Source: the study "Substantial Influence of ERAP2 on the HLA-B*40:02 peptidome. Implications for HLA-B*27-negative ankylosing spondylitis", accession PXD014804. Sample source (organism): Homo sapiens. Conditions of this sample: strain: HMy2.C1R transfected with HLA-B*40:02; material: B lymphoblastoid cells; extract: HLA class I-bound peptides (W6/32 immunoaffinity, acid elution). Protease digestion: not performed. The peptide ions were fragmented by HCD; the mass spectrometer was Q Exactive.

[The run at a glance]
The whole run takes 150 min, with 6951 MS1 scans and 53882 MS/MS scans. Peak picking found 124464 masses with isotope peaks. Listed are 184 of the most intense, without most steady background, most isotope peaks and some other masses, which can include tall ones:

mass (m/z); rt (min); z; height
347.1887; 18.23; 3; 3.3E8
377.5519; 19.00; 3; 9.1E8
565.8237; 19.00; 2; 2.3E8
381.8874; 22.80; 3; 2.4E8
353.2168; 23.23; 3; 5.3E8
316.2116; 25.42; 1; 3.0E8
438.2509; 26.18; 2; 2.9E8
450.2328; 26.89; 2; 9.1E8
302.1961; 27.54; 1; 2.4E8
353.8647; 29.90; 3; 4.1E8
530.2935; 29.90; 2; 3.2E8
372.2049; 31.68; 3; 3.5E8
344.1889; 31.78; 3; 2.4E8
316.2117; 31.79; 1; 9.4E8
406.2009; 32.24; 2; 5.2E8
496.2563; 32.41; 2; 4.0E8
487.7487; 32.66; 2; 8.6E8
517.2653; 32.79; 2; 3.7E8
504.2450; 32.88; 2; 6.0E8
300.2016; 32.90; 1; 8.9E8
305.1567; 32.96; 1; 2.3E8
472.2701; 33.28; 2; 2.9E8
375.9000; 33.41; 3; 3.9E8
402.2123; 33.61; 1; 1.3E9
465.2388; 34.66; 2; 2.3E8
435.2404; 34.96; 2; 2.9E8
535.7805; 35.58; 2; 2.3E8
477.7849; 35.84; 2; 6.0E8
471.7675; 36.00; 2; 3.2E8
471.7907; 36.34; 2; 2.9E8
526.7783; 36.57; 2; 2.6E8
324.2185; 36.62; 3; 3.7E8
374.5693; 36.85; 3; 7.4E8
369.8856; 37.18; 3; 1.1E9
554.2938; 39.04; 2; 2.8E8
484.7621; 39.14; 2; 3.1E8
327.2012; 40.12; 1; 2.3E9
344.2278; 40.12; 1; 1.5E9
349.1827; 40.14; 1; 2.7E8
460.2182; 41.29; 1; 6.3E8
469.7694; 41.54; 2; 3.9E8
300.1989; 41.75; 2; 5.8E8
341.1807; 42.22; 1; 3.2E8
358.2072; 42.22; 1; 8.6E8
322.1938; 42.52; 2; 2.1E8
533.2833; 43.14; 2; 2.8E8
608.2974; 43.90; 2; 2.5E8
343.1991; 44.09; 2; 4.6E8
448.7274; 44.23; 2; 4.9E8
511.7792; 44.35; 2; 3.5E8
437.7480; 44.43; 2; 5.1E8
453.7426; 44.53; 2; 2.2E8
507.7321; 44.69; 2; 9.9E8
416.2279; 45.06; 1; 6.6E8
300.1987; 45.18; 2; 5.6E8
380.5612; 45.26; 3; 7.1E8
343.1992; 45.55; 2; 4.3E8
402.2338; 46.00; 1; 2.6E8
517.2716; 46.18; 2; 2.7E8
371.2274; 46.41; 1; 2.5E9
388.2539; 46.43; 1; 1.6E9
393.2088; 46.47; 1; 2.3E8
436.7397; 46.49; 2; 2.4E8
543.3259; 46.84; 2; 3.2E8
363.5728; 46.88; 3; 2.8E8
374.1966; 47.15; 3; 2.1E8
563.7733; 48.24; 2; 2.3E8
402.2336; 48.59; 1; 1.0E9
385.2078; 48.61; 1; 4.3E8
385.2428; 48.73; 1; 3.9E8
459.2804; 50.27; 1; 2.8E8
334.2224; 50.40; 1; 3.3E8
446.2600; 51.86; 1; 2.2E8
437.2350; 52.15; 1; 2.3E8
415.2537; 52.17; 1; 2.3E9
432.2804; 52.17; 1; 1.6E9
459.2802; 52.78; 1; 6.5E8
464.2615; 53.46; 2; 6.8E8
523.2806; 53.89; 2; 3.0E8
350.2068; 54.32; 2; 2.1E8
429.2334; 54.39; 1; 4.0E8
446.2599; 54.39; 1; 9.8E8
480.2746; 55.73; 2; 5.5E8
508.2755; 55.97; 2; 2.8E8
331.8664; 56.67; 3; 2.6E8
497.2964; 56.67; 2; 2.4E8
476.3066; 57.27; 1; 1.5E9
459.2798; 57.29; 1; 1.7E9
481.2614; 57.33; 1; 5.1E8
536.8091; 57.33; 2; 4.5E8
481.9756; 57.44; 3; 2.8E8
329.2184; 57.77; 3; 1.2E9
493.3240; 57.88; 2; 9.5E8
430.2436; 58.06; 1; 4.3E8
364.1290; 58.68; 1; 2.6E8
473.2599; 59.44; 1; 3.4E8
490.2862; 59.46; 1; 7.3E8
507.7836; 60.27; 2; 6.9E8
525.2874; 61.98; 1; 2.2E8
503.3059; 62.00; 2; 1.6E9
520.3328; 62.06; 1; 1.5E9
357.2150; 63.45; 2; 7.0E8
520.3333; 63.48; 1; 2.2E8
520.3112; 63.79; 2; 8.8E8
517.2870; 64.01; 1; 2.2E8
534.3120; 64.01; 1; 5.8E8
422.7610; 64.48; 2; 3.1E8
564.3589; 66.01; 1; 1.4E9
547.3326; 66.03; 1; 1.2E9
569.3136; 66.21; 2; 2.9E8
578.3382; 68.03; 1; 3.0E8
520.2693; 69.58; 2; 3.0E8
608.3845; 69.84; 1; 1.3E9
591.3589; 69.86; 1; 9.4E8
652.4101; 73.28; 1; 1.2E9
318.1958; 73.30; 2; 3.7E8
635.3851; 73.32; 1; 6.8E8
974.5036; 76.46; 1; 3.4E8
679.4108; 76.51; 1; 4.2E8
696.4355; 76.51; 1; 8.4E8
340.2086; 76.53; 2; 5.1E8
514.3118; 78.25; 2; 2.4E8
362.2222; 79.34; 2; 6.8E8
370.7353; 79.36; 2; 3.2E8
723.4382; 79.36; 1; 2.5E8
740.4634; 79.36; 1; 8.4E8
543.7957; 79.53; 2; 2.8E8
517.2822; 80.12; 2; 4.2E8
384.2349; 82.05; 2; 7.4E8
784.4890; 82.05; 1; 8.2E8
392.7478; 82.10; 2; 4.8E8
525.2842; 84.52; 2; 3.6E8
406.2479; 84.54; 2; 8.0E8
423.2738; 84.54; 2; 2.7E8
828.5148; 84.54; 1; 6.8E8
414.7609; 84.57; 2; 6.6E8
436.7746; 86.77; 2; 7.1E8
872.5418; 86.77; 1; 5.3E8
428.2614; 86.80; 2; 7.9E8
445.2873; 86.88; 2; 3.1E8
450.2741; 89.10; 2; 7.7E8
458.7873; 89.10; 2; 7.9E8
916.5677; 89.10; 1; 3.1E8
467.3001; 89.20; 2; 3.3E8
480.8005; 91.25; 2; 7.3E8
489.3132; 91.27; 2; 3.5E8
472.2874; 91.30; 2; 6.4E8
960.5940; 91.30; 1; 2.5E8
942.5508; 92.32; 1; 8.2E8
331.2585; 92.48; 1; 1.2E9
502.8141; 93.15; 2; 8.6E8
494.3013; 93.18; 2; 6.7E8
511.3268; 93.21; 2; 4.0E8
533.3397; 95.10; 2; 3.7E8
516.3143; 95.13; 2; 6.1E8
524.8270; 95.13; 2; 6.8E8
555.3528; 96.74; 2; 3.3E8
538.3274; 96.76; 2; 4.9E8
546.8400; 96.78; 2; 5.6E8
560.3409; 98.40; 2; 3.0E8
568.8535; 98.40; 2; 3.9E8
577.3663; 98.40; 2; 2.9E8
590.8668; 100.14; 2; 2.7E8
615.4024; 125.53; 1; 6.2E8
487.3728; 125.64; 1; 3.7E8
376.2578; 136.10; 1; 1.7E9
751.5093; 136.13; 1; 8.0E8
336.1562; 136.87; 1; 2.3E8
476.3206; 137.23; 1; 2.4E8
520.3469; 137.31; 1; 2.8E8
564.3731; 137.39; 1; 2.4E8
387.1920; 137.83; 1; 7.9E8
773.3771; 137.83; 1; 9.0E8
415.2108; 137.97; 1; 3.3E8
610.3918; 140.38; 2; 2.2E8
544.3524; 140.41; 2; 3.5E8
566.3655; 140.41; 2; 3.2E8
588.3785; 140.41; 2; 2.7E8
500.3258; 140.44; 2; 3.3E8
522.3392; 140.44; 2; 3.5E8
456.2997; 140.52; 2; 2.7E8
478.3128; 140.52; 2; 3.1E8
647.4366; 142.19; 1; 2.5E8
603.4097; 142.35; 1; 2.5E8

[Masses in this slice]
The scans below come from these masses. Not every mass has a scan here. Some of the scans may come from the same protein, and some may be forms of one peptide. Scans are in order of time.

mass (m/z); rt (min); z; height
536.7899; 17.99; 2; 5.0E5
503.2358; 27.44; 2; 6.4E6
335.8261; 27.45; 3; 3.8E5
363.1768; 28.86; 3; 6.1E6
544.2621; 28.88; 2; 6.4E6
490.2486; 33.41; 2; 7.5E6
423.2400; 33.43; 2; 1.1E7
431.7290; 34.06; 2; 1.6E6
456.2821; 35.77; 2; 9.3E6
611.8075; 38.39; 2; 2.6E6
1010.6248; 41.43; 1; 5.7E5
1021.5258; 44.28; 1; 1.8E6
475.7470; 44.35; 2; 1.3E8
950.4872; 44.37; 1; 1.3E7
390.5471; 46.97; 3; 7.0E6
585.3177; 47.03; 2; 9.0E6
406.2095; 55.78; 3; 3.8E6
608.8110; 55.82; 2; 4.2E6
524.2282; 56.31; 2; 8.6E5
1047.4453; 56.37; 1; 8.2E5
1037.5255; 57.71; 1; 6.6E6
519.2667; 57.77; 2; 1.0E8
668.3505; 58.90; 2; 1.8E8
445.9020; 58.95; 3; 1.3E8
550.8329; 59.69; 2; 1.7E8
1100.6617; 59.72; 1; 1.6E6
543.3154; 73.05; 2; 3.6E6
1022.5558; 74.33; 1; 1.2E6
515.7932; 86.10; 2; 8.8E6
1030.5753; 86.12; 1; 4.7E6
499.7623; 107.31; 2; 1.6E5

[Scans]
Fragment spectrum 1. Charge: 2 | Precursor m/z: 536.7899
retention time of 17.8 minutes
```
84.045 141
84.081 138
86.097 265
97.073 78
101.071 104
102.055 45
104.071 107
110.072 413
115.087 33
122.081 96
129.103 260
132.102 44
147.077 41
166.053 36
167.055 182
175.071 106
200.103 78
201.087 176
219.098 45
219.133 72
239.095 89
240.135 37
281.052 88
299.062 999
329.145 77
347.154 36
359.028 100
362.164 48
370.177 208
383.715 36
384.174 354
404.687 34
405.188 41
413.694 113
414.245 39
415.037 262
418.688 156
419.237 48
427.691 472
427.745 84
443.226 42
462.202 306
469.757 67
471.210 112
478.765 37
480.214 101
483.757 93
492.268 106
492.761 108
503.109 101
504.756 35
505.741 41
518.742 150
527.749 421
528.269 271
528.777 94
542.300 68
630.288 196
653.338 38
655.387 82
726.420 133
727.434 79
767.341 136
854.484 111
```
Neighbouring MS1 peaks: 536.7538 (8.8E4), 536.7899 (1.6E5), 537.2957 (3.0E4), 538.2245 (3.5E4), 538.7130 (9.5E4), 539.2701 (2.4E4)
Identified fragments: 84.045 [immonium E-H2O], 84.081 [immonium K-NH3], 86.097 [immonium L/I], 101.071 [immonium Q], 102.055 [immonium E], 201.087 [y2-H2O], 219.098 [y2], 329.145 [y3-H2O], 347.154 [y3], 414.245 [b3], 419.237 [b7-NH3(2+)], 427.745 [b7(2+)], 483.757 [b8-NH3(2+)], 492.268 [b8(2+)], 528.269 [p-NH3(2+)], 542.300 [b4], 655.387 [b5], 726.420 [b6], 854.484 [b7]
Suggested sequence: REKQLAQEA (very high)
From: Formin-like protein 3 (FMNL3, Q8IVF7)

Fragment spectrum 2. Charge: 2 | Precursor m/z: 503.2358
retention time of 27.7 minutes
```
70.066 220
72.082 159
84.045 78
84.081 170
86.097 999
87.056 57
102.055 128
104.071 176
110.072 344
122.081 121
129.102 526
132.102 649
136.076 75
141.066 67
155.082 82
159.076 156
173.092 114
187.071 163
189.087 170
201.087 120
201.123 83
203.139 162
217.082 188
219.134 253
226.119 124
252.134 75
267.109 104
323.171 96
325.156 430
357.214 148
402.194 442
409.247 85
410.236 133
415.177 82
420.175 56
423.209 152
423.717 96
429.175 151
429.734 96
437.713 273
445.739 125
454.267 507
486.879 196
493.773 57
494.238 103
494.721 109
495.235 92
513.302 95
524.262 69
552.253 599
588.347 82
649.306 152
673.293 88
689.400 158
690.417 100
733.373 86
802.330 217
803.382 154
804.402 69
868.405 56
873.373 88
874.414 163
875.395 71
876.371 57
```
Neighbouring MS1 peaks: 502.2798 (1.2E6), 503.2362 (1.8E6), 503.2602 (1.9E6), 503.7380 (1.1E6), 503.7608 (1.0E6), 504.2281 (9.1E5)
Identified fragments: 84.045 [immonium E-H2O], 84.081 [immonium K-NH3], 86.097 [immonium L/I], 87.056 [immonium N], 102.055 [immonium E], 110.072 [immonium H], 132.102 [y1], 136.076 [immonium Y], 201.123 [y2-H2O], 219.134 [y2], 267.109 [b2], 429.175 [b7-NH3(2+)], 494.721 [p-NH3(2+)], 673.293 [b5], 868.405 [y7]
Suggested sequence: HEKYDNSL (very high)
From: Glyceraldehyde-3-phosphate dehydrogenase (GAPDH, P04406)
Likely also present: REHEPPGAL, 2+, precursor 503.26. Ions: 203.139 [y2], 357.214 [y4], 423.209 [b3], 454.267 [y5], 552.253 [b4], 649.306 [b5], 803.382 [b7], 874.414 [b8]

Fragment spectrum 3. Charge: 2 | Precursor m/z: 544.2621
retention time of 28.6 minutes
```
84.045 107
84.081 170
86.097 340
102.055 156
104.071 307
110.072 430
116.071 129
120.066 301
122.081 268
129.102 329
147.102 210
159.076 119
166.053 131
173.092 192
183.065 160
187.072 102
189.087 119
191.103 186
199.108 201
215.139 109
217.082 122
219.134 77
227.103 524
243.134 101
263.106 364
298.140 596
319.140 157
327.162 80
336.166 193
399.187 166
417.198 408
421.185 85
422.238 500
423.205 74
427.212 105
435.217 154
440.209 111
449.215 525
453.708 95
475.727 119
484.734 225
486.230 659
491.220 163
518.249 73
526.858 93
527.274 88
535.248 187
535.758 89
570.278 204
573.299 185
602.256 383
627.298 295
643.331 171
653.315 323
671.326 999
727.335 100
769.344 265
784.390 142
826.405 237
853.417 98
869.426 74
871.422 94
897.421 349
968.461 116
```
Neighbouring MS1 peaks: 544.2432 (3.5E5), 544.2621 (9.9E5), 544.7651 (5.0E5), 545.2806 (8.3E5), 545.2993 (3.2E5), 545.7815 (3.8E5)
Identified fragments: 84.045 [immonium E-H2O], 102.055 [y1-H2O], 110.072 [immonium H], 120.066 [y1], 173.092 [y2-H2O], 191.103 [y2], 298.140 [internal PEA], 327.162 [b5-H2O(2+)], 336.166 [b5(2+)], 399.187 [y4-H2O], 417.198 [y4], 440.209 [b7-H2O(2+)], 449.215 [b7(2+)], 475.727 [b8-H2O(2+)], 484.734 [b8(2+)], 518.249 [y5], 570.278 [b4], 643.331 [a5], 653.315 [b5-H2O], 671.326 [b5], 869.426 [a7], 897.421 [b7], 968.461 [b8]
Suggested sequence: REHFTPEAT (very high)
From: Protein mono-ADP-ribosyltransferase PARP4 (PARP4, Q9UKK3)

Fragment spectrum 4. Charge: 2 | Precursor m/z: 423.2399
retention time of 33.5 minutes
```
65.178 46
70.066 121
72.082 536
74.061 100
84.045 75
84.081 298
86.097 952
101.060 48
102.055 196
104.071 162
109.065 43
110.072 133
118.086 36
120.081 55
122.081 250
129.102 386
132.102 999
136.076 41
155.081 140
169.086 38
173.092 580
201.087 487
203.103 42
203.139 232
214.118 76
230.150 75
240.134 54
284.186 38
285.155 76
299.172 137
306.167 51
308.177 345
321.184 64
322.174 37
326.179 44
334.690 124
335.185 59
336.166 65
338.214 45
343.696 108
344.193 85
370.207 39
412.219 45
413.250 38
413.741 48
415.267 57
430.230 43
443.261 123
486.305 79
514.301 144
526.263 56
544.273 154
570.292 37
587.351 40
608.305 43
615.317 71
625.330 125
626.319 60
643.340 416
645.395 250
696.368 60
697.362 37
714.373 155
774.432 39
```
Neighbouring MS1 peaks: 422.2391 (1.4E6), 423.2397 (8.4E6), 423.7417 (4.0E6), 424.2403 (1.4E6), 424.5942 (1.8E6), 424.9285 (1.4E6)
Identified fragments: 72.082 [immonium V], 74.061 [immonium T], 84.045 [immonium E-H2O], 84.081 [immonium K-NH3], 86.097 [immonium L/I], 102.055 [immonium E], 132.102 [y1], 173.092 [a2], 201.087 [b2], 203.139 [y2], 214.118 [internal NV], 230.150 [internal TK], 285.155 [internal NVA], 322.174 [b6(2+)], 344.193 [internal TKN], 412.219 [b4-H2O], 413.250 [internal KNVA], 430.230 [b4], 443.261 [internal TKNV], 526.263 [b5-H2O], 544.273 [b5], 625.330 [b6-H2O], 626.319 [b6-NH3], 643.340 [b6], 645.395 [y6], 696.368 [b7-H2O], 714.373 [b7], 774.432 [y7]
Suggested sequence: AETKNVAL (very high)
From: Formin-like protein 3 (FMNL3, Q8IVF7)

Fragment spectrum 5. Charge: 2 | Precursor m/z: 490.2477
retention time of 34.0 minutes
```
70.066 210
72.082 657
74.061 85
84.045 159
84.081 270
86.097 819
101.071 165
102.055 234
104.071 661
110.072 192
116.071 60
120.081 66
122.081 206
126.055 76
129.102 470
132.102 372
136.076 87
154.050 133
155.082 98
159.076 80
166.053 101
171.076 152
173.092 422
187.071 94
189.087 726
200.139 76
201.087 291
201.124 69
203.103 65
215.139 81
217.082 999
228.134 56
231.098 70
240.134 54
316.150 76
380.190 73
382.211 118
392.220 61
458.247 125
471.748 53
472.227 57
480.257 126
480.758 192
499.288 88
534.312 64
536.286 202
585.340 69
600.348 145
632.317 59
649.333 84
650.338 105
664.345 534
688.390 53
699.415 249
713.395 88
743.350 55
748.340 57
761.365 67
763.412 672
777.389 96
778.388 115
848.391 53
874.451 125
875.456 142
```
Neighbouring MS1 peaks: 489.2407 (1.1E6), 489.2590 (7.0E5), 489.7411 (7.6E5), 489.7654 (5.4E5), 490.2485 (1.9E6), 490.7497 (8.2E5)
Identified fragments: 72.082 [immonium V], 74.061 [immonium T], 84.045 [immonium E-H2O], 86.097 [immonium L/I], 101.071 [immonium Q], 102.055 [immonium E], 132.102 [y1], 189.087 [a2], 200.139 [internal VQ-CO], 215.139 [y2-CH4SO], 217.082 [b2], 228.134 [internal VQ], 316.150 [b3], 382.211 [y6(2+)], 458.247 [p-CH4SO(2+)], 536.286 [y4], 600.348 [y5-CH4SO], 664.345 [y5], 699.415 [y6-CH4SO], 763.412 [y6], 848.391 [b7], 874.451 [y7-H2O]
Suggested sequence: SEVQRTM[+15.9949]L (very high)
From: 26S proteasome regulatory subunit 8 (PSMC5, P62195)

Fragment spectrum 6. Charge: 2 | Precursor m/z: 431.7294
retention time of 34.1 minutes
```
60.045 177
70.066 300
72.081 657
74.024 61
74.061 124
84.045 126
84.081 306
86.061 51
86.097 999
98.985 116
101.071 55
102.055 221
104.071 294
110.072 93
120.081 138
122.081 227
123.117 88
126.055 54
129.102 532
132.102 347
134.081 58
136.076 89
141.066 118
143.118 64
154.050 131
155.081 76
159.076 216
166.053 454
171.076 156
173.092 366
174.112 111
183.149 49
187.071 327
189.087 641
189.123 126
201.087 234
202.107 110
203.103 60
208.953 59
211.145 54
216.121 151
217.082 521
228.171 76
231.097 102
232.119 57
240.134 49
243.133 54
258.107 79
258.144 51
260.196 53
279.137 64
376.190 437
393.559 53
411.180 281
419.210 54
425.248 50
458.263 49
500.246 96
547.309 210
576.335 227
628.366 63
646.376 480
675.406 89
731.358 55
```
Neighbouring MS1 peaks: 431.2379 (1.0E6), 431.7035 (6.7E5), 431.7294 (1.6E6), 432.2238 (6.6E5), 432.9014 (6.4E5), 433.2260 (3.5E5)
Identified fragments: 60.045 [a1], 72.081 [immonium V], 74.061 [immonium T], 84.045 [immonium E-H2O], 84.081 [immonium K-NH3], 86.097 [immonium L/I], 102.055 [immonium E], 132.102 [y1], 189.087 [a2], 189.123 [y2], 217.082 [b2], 419.210 [y4], 458.263 [internal EVKT], 547.309 [y5], 628.366 [y6-H2O], 646.376 [y6], 731.358 [b7]
Suggested sequence: SEVKTEGL (very high)
From: Protein mono-ADP-ribosyltransferase PARP4 (PARP4, Q9UKK3)

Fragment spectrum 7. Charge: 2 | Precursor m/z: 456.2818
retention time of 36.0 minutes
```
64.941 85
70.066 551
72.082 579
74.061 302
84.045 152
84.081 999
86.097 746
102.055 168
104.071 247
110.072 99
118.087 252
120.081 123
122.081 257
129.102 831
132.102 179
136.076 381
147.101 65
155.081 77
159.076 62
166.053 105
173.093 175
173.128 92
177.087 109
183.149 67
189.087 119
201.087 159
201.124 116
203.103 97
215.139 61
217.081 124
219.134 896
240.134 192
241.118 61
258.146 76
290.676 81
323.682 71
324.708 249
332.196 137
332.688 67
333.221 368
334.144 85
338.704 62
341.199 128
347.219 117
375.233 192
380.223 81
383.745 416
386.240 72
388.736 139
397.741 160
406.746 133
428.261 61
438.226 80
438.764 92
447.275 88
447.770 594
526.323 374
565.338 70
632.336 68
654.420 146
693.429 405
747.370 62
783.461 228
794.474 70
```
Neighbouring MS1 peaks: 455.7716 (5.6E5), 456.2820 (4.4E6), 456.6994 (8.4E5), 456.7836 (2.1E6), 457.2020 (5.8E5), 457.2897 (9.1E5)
Identified fragments: 70.066 [immonium P], 72.082 [immonium V], 74.061 [immonium T], 84.045 [immonium E-H2O], 84.081 [immonium K-NH3], 86.097 [immonium L/I], 102.055 [immonium E], 118.087 [y1], 201.124 [y2-H2O], 215.139 [internal IT], 219.134 [y2], 240.134 [b2-H2O], 241.118 [b2-NH3], 258.146 [b2], 290.676 [b5(2+)], 338.704 [b6-NH3(2+)], 347.219 [b6(2+)], 386.240 [b3], 388.736 [b7-H2O(2+)], 397.741 [b7(2+)], 447.275 [p-H2O(2+)], 447.770 [p-NH3(2+)], 526.323 [y5], 654.420 [y6], 693.429 [b6], 783.461 [y7], 794.474 [b7]
Suggested sequence: KEKPPITV (very high)
From: Phosphoribosyl pyrophosphate synthase-associated protein 1 (PRPSAP1, Q14558) (or a close relative)

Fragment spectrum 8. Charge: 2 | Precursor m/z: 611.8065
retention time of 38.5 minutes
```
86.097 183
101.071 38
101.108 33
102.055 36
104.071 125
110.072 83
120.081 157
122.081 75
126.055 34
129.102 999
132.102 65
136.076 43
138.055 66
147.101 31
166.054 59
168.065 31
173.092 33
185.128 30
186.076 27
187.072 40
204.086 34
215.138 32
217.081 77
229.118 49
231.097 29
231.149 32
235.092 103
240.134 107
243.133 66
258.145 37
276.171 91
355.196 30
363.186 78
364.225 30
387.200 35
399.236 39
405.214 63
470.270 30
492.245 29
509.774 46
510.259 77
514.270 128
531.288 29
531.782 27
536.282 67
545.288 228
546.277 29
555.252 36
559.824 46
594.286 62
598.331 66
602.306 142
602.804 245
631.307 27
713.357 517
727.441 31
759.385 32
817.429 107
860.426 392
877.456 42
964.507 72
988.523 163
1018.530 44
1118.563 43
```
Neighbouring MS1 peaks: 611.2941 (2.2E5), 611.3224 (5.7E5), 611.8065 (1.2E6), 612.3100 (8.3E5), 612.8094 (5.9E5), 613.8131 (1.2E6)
Identified fragments: 86.097 [immonium L/I], 101.071 [immonium Q], 101.108 [immonium K], 102.055 [immonium E], 120.081 [immonium F], 185.128 [internal IA], 215.138 [internal EI-CO], 217.081 [y2-H2O], 235.092 [y2], 243.133 [internal EI], 276.171 [internal FK], 363.186 [y3], 399.236 [b3], 470.270 [b4], 492.245 [y4-H2O], 510.259 [y4], 536.282 [b9-H2O(2+)], 545.288 [b9(2+)], 598.331 [b5], 602.804 [p-H2O(2+)], 713.357 [b6], 860.426 [b7], 988.523 [b8]
Suggested sequence: REIAQDFKTD (very high)
From: Histone H3.2 (H3C15, Q71DI3) (or a close relative)

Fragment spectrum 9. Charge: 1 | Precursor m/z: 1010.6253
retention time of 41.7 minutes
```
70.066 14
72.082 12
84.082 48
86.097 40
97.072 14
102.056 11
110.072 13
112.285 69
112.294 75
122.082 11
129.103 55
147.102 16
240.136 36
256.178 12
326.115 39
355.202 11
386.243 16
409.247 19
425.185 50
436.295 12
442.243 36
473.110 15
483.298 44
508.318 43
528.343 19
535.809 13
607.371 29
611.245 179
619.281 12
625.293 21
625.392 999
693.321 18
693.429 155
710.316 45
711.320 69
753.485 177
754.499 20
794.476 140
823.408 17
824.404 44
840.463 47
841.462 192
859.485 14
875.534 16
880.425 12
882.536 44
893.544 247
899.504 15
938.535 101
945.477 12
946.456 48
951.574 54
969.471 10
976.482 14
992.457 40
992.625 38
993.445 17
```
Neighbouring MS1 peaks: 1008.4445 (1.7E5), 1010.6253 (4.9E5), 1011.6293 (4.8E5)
Against scan 7, this peptide measures about 99.07 Da heavier. The peaks in common include that scan's b3, b6 and b7. Shifted by that mass: that scan's y5 to 625.392 (y6 here), y6 to 753.485 (y7 here), y7 to 882.536 (y8 here).
Identified fragments: 70.066 [immonium P], 72.082 [immonium V], 84.082 [immonium K-NH3], 86.097 [immonium L/I], 102.056 [immonium E], 386.243 [b3], 409.247 [internal PPIT], 436.295 [internal KPPI], 483.298 [b4], 528.343 [y5], 625.392 [y6], 693.429 [b6], 753.485 [y7], 794.476 [b7], 875.534 [b8-H2O], 882.536 [y8], 893.544 [b8], 992.625 [p-H2O]
Suggested sequence: KEKPPITVV (very high)
From: Phosphoribosyl pyrophosphate synthase-associated protein 1 (PRPSAP1, Q14558) (or a close relative)

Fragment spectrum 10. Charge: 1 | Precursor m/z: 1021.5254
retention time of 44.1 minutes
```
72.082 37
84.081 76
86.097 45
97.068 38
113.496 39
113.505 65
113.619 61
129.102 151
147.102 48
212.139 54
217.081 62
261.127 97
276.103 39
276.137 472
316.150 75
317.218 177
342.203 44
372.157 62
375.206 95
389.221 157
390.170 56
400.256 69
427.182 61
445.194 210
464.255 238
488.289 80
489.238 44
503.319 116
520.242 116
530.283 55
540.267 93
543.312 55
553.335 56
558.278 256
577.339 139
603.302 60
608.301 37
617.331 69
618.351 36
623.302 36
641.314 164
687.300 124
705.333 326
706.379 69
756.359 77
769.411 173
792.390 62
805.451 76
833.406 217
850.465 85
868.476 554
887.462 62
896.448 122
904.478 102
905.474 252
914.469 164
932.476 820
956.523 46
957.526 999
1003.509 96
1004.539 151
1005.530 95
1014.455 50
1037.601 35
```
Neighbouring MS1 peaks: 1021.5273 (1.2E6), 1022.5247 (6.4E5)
Identified fragments: 72.082 [immonium V], 84.081 [immonium K-NH3], 86.097 [immonium L/I], 217.081 [b2], 316.150 [b3], 317.218 [y3], 342.203 [internal VEL], 372.157 [internal ELM[+15.9949]-H2O], 375.206 [internal M[+15.9949]KV], 389.221 [internal LM[+15.9949]K], 390.170 [internal ELM[+15.9949]], 400.256 [y4-CH4SO], 427.182 [b4-H2O], 445.194 [b4], 464.255 [y4], 488.289 [internal LM[+15.9949]KV], 489.238 [internal VELM[+15.9949]], 530.283 [a5], 540.267 [b5-H2O], 558.278 [b5], 577.339 [y5], 641.314 [b6-CH4SO], 687.300 [b6-H2O], 706.379 [y6], 769.411 [b7-CH4SO], 805.451 [y7], 833.406 [b7], 868.476 [b8-CH4SO], 904.478 [a8], 914.469 [b8-H2O], 932.476 [b8], 957.526 [p-CH4SO], 1003.509 [p-H2O]
Suggested sequence: SEVELM[+15.9949]KVA (very high)
From: Ornithine decarboxylase (ODC1, P11926)

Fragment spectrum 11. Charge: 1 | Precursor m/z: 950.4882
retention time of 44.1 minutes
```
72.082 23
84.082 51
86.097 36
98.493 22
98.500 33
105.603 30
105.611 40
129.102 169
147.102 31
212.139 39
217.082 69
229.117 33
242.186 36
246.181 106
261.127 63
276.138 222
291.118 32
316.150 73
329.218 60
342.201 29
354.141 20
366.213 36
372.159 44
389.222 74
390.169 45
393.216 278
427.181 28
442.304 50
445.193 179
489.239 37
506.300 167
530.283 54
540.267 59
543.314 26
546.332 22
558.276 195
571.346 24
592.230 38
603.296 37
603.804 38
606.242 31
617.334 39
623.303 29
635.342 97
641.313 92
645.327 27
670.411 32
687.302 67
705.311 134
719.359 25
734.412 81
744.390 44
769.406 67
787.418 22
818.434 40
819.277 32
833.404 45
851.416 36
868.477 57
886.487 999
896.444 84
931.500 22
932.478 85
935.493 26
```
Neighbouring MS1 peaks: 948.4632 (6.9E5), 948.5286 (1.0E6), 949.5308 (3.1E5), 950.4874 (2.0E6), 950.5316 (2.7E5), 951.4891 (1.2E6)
Relative to scan 10, the neutral mass is about 71.04 Da lighter. Recurring here: that scan's b2, b3, b4, b5 and b7. Shifted by that mass: that scan's y3 to 246.181 (y2 here), y4 to 393.216 (y3 here), y5 to 506.300 (y4 here), y6 to 635.342 (y5 here), y7 to 734.412 (y6 here).
Identified fragments: 72.082 [immonium V], 84.082 [immonium K-NH3], 86.097 [immonium L/I], 217.082 [b2], 246.181 [y2], 316.150 [b3], 329.218 [y3-CH4SO], 342.201 [internal VEL], 372.159 [internal ELM[+15.9949]-H2O], 389.222 [internal LM[+15.9949]K], 390.169 [internal ELM[+15.9949]], 393.216 [y3], 427.181 [b4-H2O], 442.304 [y4-CH4SO], 445.193 [b4], 489.239 [internal VELM[+15.9949]], 506.300 [y4], 530.283 [a5], 540.267 [b5-H2O], 558.276 [b5], 571.346 [y5-CH4SO], 617.334 [y5-H2O], 635.342 [y5], 641.313 [b6-CH4SO], 670.411 [y6-CH4SO], 687.302 [b6-H2O], 705.311 [b6], 734.412 [y6], 769.406 [b7-CH4SO], 833.404 [b7], 886.487 [p-CH4SO], 932.478 [p-H2O]
Suggested sequence: SEVELM[+15.9949]KV (very high)
From: Ornithine decarboxylase (ODC1, P11926)

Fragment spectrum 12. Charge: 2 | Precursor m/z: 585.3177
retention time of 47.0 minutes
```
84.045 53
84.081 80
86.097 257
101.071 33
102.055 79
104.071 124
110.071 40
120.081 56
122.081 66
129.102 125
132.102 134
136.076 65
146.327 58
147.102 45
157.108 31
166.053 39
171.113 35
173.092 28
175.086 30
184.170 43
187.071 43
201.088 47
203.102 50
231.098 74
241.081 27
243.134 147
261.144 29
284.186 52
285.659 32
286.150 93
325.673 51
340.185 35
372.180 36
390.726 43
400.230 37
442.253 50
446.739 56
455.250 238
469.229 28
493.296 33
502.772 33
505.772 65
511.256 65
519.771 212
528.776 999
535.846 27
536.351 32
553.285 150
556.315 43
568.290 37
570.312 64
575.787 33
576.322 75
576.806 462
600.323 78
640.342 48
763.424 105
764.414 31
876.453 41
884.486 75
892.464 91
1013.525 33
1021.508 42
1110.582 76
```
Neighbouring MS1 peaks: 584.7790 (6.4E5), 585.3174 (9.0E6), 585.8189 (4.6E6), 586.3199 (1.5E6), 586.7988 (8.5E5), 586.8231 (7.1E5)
Identified fragments: 84.045 [immonium E-H2O], 86.097 [immonium L/I], 101.071 [immonium Q], 102.055 [immonium E], 132.102 [y1], 243.134 [y2-H2O], 261.144 [y2], 285.659 [b4(2+)], 286.150 [b2], 325.673 [b5-NH3(2+)], 340.185 [internal PLE], 372.180 [y3-H2O], 390.726 [b6(2+)], 442.253 [b3], 446.739 [b7-NH3(2+)], 455.250 [b7(2+)], 469.229 [internal PLEE], 511.256 [b8-NH3(2+)], 519.771 [b8(2+)], 553.285 [b4-NH3], 570.312 [b4], 576.806 [p-NH3(2+)], 600.323 [y5], 763.424 [b6-NH3], 884.486 [y7], 892.464 [b7-NH3], 1013.525 [y8], 1021.508 [b8-NH3]
Suggested sequence: RERQPLEEL (very high)
From: Formin-like protein 3 (FMNL3, Q8IVF7)

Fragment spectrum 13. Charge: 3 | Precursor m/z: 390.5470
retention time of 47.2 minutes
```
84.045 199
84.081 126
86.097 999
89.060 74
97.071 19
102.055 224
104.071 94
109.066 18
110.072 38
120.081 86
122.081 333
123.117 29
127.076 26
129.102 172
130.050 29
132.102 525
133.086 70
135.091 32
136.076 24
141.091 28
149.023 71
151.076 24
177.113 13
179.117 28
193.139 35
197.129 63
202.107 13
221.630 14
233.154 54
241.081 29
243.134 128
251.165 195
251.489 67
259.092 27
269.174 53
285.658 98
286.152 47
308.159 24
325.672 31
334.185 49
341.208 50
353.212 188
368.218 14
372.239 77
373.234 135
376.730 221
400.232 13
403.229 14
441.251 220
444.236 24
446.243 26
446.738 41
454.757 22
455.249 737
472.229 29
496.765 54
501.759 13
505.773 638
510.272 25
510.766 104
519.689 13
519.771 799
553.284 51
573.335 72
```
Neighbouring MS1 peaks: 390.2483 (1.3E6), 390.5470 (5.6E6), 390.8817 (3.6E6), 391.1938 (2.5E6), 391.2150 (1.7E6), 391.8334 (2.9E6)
Same neutral mass as scan 12, in a different charge state and at about the same time. The peaks in common include that scan's b2, b4(2+), b7(2+), b8(2+) and y1.
Identified fragments: 84.045 [immonium E-H2O], 86.097 [immonium L/I], 102.055 [immonium E], 132.102 [y1], 221.630 [b3(2+)], 241.081 [internal EE-H2O], 243.134 [y2-H2O], 259.092 [internal EE], 285.658 [b4(2+)], 286.152 [b2], 325.672 [b5-NH3(2+)], 334.185 [b5(2+)], 446.243 [b7-H2O(2+)], 446.738 [b7-NH3(2+)], 455.249 [b7(2+)], 510.766 [b8-H2O(2+)], 519.771 [b8(2+)], 553.284 [b4-NH3]
Suggested sequence: RERQPLEEL (very high)
From: Formin-like protein 3 (FMNL3, Q8IVF7)

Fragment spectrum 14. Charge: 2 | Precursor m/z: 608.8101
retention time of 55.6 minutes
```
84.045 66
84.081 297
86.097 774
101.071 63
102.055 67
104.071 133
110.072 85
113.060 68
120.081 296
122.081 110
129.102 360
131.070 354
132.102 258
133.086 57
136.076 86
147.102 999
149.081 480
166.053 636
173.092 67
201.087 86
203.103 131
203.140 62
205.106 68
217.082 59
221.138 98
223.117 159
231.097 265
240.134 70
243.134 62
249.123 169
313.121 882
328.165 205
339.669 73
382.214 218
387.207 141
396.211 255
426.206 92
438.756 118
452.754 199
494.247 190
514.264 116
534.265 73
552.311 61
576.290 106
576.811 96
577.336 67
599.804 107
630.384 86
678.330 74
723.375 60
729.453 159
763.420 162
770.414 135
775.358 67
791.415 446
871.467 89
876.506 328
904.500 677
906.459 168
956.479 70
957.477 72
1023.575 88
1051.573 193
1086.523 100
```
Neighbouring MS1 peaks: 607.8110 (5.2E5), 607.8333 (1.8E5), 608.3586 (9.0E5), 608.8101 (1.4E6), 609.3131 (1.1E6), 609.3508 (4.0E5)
Identified fragments: 84.045 [immonium E-H2O], 86.097 [immonium L/I], 102.055 [immonium E], 110.072 [immonium H], 120.081 [immonium F], 166.053 [y1], 249.123 [y2-CH4SO], 313.121 [y2], 339.669 [b6(2+)], 387.207 [b7-H2O(2+)], 396.211 [b7(2+)], 426.206 [y3], 452.754 [b8(2+)], 494.247 [b4], 576.811 [p-CH4SO(2+)], 599.804 [p-H2O(2+)], 678.330 [b6], 723.375 [y6], 763.420 [a7], 791.415 [b7], 876.506 [a8], 904.500 [b8], 1023.575 [a9], 1051.573 [b9]
Suggested sequence: REHAPSIIFM[+15.9949] (very high)
From: 26S proteasome regulatory subunit 8 (PSMC5, P62195)

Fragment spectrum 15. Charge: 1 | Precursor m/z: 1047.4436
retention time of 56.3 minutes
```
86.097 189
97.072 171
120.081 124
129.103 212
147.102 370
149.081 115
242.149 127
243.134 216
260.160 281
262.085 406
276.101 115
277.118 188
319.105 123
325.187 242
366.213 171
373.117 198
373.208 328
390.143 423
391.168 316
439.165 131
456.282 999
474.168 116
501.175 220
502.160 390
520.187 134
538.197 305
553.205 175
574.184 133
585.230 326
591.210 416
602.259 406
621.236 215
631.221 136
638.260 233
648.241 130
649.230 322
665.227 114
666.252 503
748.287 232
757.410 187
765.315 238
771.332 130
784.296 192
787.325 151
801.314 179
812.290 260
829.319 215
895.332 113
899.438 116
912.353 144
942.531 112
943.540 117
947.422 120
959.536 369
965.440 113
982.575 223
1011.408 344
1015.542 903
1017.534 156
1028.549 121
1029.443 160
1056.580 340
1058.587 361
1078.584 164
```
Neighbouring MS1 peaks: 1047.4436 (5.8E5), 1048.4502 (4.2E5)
Identified fragments: 120.081 [immonium F], 277.118 [b2], 520.187 [b4-H2O], 538.197 [b4], 602.259 [b6-CH4SO], 638.260 [a6], 648.241 [b6-H2O], 649.230 [b6-NH3], 666.252 [b6], 765.315 [b7-CH4SO], 771.332 [y7], 812.290 [b7-NH3], 829.319 [b7], 912.353 [b8-H2O], 1029.443 [p-H2O]
Suggested sequence: FENM[+15.9949]GAYTV (very high)
From: Ornithine decarboxylase (ODC1, P11926)

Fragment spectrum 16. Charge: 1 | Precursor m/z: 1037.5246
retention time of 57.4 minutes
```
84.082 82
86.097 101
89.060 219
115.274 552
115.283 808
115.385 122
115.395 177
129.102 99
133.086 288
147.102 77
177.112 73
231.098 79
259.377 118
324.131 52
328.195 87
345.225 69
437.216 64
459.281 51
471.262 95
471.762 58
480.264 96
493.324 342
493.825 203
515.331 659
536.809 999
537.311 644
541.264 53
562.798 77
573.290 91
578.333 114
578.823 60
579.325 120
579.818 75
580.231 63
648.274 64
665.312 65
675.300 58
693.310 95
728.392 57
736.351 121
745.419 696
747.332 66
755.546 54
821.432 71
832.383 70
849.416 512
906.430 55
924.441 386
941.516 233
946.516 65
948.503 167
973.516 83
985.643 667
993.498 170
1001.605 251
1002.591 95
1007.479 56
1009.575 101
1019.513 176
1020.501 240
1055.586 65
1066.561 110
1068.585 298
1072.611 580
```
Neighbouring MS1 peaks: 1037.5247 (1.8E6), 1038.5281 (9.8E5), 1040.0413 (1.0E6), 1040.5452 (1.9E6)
Identified fragments: 86.097 [immonium L/I], 345.225 [y3], 515.331 [y5], 580.231 [b5], 665.312 [a6], 675.300 [b6-H2O], 693.310 [b6], 728.392 [y7-NH3], 745.419 [y7], 832.383 [b7-NH3], 849.416 [b7], 906.430 [b8], 1019.513 [p-H2O], 1020.501 [p-NH3]
Suggested sequence: YETEGIRGL (very high)
From: DNA replication licensing factor MCM6 (MCM6, Q14566)

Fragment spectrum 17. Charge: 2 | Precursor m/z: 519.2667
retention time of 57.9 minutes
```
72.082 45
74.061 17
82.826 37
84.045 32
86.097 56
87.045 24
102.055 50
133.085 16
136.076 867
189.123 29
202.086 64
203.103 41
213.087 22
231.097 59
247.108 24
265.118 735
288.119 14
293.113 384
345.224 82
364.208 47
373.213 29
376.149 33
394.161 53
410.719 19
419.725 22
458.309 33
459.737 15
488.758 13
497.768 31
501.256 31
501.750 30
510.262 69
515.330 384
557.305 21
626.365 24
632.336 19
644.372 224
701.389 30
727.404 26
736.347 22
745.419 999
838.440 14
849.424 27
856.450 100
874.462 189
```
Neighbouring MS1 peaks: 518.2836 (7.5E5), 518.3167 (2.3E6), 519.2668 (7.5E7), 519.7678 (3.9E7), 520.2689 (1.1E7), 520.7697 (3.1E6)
The same neutral mass as scan 16, at another charge. Recurring here: that scan's y3, y5 and y7.
Identified fragments: 74.061 [immonium T], 84.045 [immonium E-H2O], 86.097 [immonium L/I], 102.055 [immonium E], 136.076 [immonium Y], 189.123 [y2], 203.103 [internal ET-CO], 213.087 [internal ET-H2O], 231.097 [internal ET], 265.118 [a2], 288.119 [internal TEG], 293.113 [b2], 345.224 [y3], 364.208 [y7-H2O(2+)], 373.213 [y7(2+)], 376.149 [b3-H2O], 394.161 [b3], 458.309 [y4], 510.262 [p-H2O(2+)], 515.330 [y5], 626.365 [y6-H2O], 644.372 [y6], 727.404 [y7-H2O], 745.419 [y7], 856.450 [y8-H2O], 874.462 [y8]
Suggested sequence: YETEGIRGL (very high)
From: DNA replication licensing factor MCM6 (MCM6, Q14566)

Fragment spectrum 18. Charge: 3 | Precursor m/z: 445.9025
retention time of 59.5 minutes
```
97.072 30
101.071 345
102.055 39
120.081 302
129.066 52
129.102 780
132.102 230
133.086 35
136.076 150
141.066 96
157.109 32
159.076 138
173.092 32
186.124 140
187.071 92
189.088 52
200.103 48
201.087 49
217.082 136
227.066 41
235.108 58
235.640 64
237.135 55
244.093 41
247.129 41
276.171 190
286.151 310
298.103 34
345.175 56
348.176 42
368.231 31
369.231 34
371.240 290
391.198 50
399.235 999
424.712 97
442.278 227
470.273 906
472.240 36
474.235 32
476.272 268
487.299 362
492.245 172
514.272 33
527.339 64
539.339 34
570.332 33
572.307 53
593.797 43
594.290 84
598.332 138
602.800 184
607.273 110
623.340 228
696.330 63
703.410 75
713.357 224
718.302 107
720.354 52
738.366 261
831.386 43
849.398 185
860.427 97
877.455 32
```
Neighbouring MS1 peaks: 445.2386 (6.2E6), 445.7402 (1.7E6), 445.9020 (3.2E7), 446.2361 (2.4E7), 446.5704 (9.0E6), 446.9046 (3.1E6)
Compared with scan 8, this peptide measures about 113.09 Da heavier. Recurring here: that scan's b3, b4, b5, b6 and b7. Shifted by that mass: that scan's y2 to 348.176 (y3 here), y3 to 476.272 (y4 here), y4 to 623.340 (y5 here).
Identified fragments: 101.071 [immonium Q], 102.055 [immonium E], 120.081 [immonium F], 132.102 [y1], 189.088 [internal TD-CO], 200.103 [internal AQ], 217.082 [internal TD], 235.640 [b4(2+)], 244.093 [internal QD], 247.129 [y2], 276.171 [internal FK], 286.151 [b2], 345.175 [internal KTD], 348.176 [y3], 371.240 [a3], 391.198 [internal DFK], 399.235 [b3], 424.712 [y7-H2O(2+)], 442.278 [a4], 470.273 [b4], 476.272 [y4], 492.245 [internal DFKT], 593.797 [b10-H2O(2+)], 594.290 [b10-NH3(2+)], 598.332 [b5], 602.800 [b10(2+)], 623.340 [y5], 696.330 [b6-NH3], 713.357 [b6], 720.354 [y6-H2O], 738.366 [y6], 849.398 [y7-NH3], 860.427 [b7]
Suggested sequence: REIAQDFKTDL (very high)
From: Histone H3.2 (H3C15, Q71DI3) (or a close relative)

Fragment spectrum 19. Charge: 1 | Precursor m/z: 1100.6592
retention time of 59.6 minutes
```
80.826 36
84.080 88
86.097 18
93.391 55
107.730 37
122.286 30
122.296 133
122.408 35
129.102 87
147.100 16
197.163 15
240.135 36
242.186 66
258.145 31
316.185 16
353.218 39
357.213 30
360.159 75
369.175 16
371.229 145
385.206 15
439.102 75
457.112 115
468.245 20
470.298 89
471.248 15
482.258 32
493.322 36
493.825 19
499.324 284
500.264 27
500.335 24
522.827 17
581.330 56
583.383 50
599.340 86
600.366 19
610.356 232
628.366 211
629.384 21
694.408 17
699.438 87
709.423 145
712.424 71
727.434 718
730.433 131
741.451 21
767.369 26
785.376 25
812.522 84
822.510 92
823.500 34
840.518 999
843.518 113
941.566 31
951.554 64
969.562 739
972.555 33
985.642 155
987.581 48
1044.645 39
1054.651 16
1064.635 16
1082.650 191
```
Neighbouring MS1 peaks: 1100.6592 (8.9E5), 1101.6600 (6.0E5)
Identified fragments: 84.080 [immonium K-NH3], 86.097 [immonium L/I], 242.186 [internal IK], 258.145 [b2], 357.213 [internal KEV], 371.229 [b3], 470.298 [internal IKEV], 471.248 [internal EVIE], 499.324 [b4], 610.356 [b5-H2O], 628.366 [b5], 699.438 [a6], 709.423 [b6-H2O], 712.424 [y6-H2O], 727.434 [b6], 730.433 [y6], 812.522 [a7], 822.510 [b7-H2O], 840.518 [b7], 843.518 [y7], 941.566 [a8], 951.554 [b8-H2O], 969.562 [b8], 972.555 [y8], 1082.650 [p-H2O]
Suggested sequence: KEIKEVIEL (very high)
From: 26S proteasome regulatory subunit 8 (PSMC5, P62195)

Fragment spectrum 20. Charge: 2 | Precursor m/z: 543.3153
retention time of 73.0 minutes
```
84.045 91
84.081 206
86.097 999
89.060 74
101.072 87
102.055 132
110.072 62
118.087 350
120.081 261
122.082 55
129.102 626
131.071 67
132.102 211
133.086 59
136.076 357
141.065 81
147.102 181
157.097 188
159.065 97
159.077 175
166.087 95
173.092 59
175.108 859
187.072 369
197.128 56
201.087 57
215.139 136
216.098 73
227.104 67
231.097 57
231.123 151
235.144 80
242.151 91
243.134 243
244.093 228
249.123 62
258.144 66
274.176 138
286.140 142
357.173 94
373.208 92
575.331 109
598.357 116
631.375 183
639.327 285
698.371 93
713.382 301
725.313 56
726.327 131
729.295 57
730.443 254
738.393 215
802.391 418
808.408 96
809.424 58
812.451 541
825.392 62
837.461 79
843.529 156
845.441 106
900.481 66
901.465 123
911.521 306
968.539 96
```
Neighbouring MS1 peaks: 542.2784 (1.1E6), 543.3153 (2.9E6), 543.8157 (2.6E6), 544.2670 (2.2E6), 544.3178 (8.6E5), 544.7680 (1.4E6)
Identified fragments: 84.045 [immonium E-H2O], 84.081 [immonium K-NH3], 86.097 [immonium L/I], 102.055 [immonium E], 118.087 [y1], 157.097 [y2-H2O], 175.108 [y2], 258.144 [b2], 274.176 [y3], 598.357 [b5], 698.371 [y7-NH3], 713.382 [b6], 812.451 [b7], 911.521 [b8], 968.539 [b9]
Suggested sequence: KELNIDVVGV (very high)
From: Ornithine decarboxylase (ODC1, P11926)

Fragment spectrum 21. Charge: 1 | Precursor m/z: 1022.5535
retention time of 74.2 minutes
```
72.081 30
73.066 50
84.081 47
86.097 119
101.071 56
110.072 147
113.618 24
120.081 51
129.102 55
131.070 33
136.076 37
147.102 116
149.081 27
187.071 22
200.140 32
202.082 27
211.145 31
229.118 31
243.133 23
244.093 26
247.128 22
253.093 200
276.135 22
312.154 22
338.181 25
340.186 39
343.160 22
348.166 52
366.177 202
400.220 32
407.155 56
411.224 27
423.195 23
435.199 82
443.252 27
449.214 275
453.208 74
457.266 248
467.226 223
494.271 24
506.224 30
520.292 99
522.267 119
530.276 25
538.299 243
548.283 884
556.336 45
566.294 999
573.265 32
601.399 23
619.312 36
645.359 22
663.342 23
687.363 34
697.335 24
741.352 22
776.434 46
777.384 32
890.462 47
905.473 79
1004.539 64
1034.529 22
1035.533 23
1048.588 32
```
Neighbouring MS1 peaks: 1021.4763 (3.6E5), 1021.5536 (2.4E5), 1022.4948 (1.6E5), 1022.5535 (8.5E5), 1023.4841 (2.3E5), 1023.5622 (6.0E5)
Identified fragments: 72.081 [immonium V], 86.097 [immonium L/I], 110.072 [immonium H], 211.145 [internal PL], 229.118 [y2-H2O], 243.133 [internal LE], 247.128 [y2], 253.093 [b2], 338.181 [a3], 340.186 [internal PLE], 366.177 [b3], 449.214 [b4-H2O], 457.266 [y4], 467.226 [b4], 538.299 [a5], 548.283 [b5-H2O], 556.336 [y5], 566.294 [b5], 663.342 [b6], 776.434 [b7], 905.473 [b8], 1004.539 [p-H2O]
Suggested sequence: HDITVPLEV (very high)
From: Mediator of RNA polymerase II transcription subunit 10 (MED10, Q9BTT4)

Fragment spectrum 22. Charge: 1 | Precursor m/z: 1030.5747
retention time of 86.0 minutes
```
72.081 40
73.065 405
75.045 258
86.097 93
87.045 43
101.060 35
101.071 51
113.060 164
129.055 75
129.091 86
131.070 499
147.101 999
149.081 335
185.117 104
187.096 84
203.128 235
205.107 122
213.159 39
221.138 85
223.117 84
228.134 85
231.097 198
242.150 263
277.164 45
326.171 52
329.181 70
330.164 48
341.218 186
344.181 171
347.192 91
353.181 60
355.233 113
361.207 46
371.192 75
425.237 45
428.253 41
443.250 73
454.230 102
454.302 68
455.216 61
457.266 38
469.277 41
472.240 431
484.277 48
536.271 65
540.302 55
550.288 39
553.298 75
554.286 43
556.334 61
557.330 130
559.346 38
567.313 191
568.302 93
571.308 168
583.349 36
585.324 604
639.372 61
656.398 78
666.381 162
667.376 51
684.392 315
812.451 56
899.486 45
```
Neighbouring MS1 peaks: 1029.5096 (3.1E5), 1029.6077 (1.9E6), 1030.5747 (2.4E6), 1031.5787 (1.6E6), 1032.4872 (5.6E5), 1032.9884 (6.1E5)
Identified fragments: 72.081 [immonium V], 86.097 [immonium L/I], 101.071 [immonium Q], 231.097 [b2], 329.181 [y3-H2O], 341.218 [internal QLV], 344.181 [b3], 347.192 [y3], 353.181 [internal EIQ-H2O], 355.233 [internal IQL], 371.192 [internal EIQ], 428.253 [y4-H2O], 454.230 [b4-H2O], 454.302 [internal IQLV], 455.216 [b4-NH3], 469.277 [internal QLVQ], 472.240 [b4], 484.277 [internal EIQL], 557.330 [a5], 559.346 [y5], 567.313 [b5-H2O], 568.302 [b5-NH3], 585.324 [b5], 656.398 [a6], 666.381 [b6-H2O], 684.392 [b6], 812.451 [b7], 899.486 [b8]
Suggested sequence: TEIQLVQSL (very high)
From: Ornithine decarboxylase (ODC1, P11926)

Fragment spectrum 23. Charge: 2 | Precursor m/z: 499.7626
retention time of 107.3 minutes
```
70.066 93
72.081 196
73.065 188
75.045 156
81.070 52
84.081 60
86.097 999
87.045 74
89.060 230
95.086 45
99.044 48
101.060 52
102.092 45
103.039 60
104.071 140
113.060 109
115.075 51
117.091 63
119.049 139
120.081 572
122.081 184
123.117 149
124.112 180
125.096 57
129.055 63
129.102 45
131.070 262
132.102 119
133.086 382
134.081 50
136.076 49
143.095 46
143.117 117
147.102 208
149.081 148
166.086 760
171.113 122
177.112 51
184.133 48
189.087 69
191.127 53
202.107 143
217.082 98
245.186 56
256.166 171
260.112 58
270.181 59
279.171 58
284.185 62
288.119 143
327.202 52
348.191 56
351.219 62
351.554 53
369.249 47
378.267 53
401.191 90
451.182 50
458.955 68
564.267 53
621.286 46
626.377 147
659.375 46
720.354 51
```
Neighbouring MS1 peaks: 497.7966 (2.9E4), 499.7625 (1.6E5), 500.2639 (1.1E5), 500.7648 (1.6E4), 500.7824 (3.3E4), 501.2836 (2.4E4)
Identified fragments: 72.081 [immonium V], 86.097 [immonium L/I], 120.081 [immonium F], 136.076 [immonium Y], 166.086 [y1], 189.087 [a2], 217.082 [b2], 270.181 [internal LVG], 279.171 [y2], 288.119 [b3], 348.191 [internal AYL], 451.182 [b4], 564.267 [b5], 720.354 [b7]
Suggested sequence: SEAYLVGLF (very high)
From: Histone H3.2 (H3C15, Q71DI3) (or a close relative)

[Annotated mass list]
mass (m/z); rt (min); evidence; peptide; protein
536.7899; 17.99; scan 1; REKQLAQEA; FMNL3
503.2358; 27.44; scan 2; HEKYDNSL; GAPDH
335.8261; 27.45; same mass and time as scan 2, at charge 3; HEKYDNSL; GAPDH
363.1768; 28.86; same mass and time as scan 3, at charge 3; REHFTPEAT; PARP4
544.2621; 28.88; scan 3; REHFTPEAT; PARP4
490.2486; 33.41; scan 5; SEVQRTM[+15.9949]L; PSMC5
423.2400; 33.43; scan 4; AETKNVAL; FMNL3
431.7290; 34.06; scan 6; SEVKTEGL; PARP4
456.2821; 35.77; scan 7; KEKPPITV; PRPSAP1 (or a close relative)
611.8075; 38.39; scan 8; REIAQDFKTD; H3C15 (or a close relative)
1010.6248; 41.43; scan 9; KEKPPITVV; PRPSAP1 (or a close relative)
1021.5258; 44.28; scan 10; SEVELM[+15.9949]KVA; ODC1
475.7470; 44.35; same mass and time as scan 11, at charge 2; SEVELM[+15.9949]KV; ODC1
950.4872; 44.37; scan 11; SEVELM[+15.9949]KV; ODC1
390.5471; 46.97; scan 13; RERQPLEEL; FMNL3
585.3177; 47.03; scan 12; RERQPLEEL; FMNL3
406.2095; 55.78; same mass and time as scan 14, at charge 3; REHAPSIIFM[+15.9949]; PSMC5
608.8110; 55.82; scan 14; REHAPSIIFM[+15.9949]; PSMC5
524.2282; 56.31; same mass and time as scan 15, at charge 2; FENM[+15.9949]GAYTV; ODC1
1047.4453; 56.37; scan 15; FENM[+15.9949]GAYTV; ODC1
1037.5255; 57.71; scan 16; YETEGIRGL; MCM6
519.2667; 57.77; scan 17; YETEGIRGL; MCM6
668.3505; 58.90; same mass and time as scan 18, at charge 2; REIAQDFKTDL; H3C15 (or a close relative)
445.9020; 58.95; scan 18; REIAQDFKTDL; H3C15 (or a close relative)
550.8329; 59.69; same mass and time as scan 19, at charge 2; KEIKEVIEL; PSMC5
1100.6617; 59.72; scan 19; KEIKEVIEL; PSMC5
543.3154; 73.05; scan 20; KELNIDVVGV; ODC1
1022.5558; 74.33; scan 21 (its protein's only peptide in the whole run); HDITVPLEV; MED10 (rests on one peptide)
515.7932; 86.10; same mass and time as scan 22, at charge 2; TEIQLVQSL; ODC1
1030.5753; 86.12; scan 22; TEIQLVQSL; ODC1
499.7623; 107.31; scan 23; SEAYLVGLF; H3C15 (or a close relative)

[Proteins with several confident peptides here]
- Scans 1, 4, 12 and 13: 3 peptides of Formin-like protein 3 (FMNL3, Q8IVF7). These scans cover residues 388-395, 699-707 and 943-951 of its 1028 residues.
- Scans 3 and 6: 2 peptides of Protein mono-ADP-ribosyltransferase PARP4 (PARP4, Q9UKK3). These scans cover residues 111-118 and 230-238 of its 1724 residues.
- Scans 5, 14 and 19: 3 peptides of 26S proteasome regulatory subunit 8 (PSMC5, P62195). These scans cover residues 159-167, 239-248 and 267-274 of its 406 residues.
- Scans 7 and 9: 2 peptides of Phosphoribosyl pyrophosphate synthase-associated protein 1 (PRPSAP1, Q14558). These scans cover residues 236-244 of its 356 residues. Each could also come from a close relative.
- Scans 8, 18 and 23: 3 peptides of Histone H3.2 (H3C15, Q71DI3). These scans cover residues 73-83 and 97-105 of its 136 residues. Each could also come from a close relative.
- Scans 10, 11, 15, 20 and 22: 5 peptides of Ornithine decarboxylase (ODC1, P11926). These scans cover residues 93-101, 135-143, 185-194 and 383-391 of its 461 residues.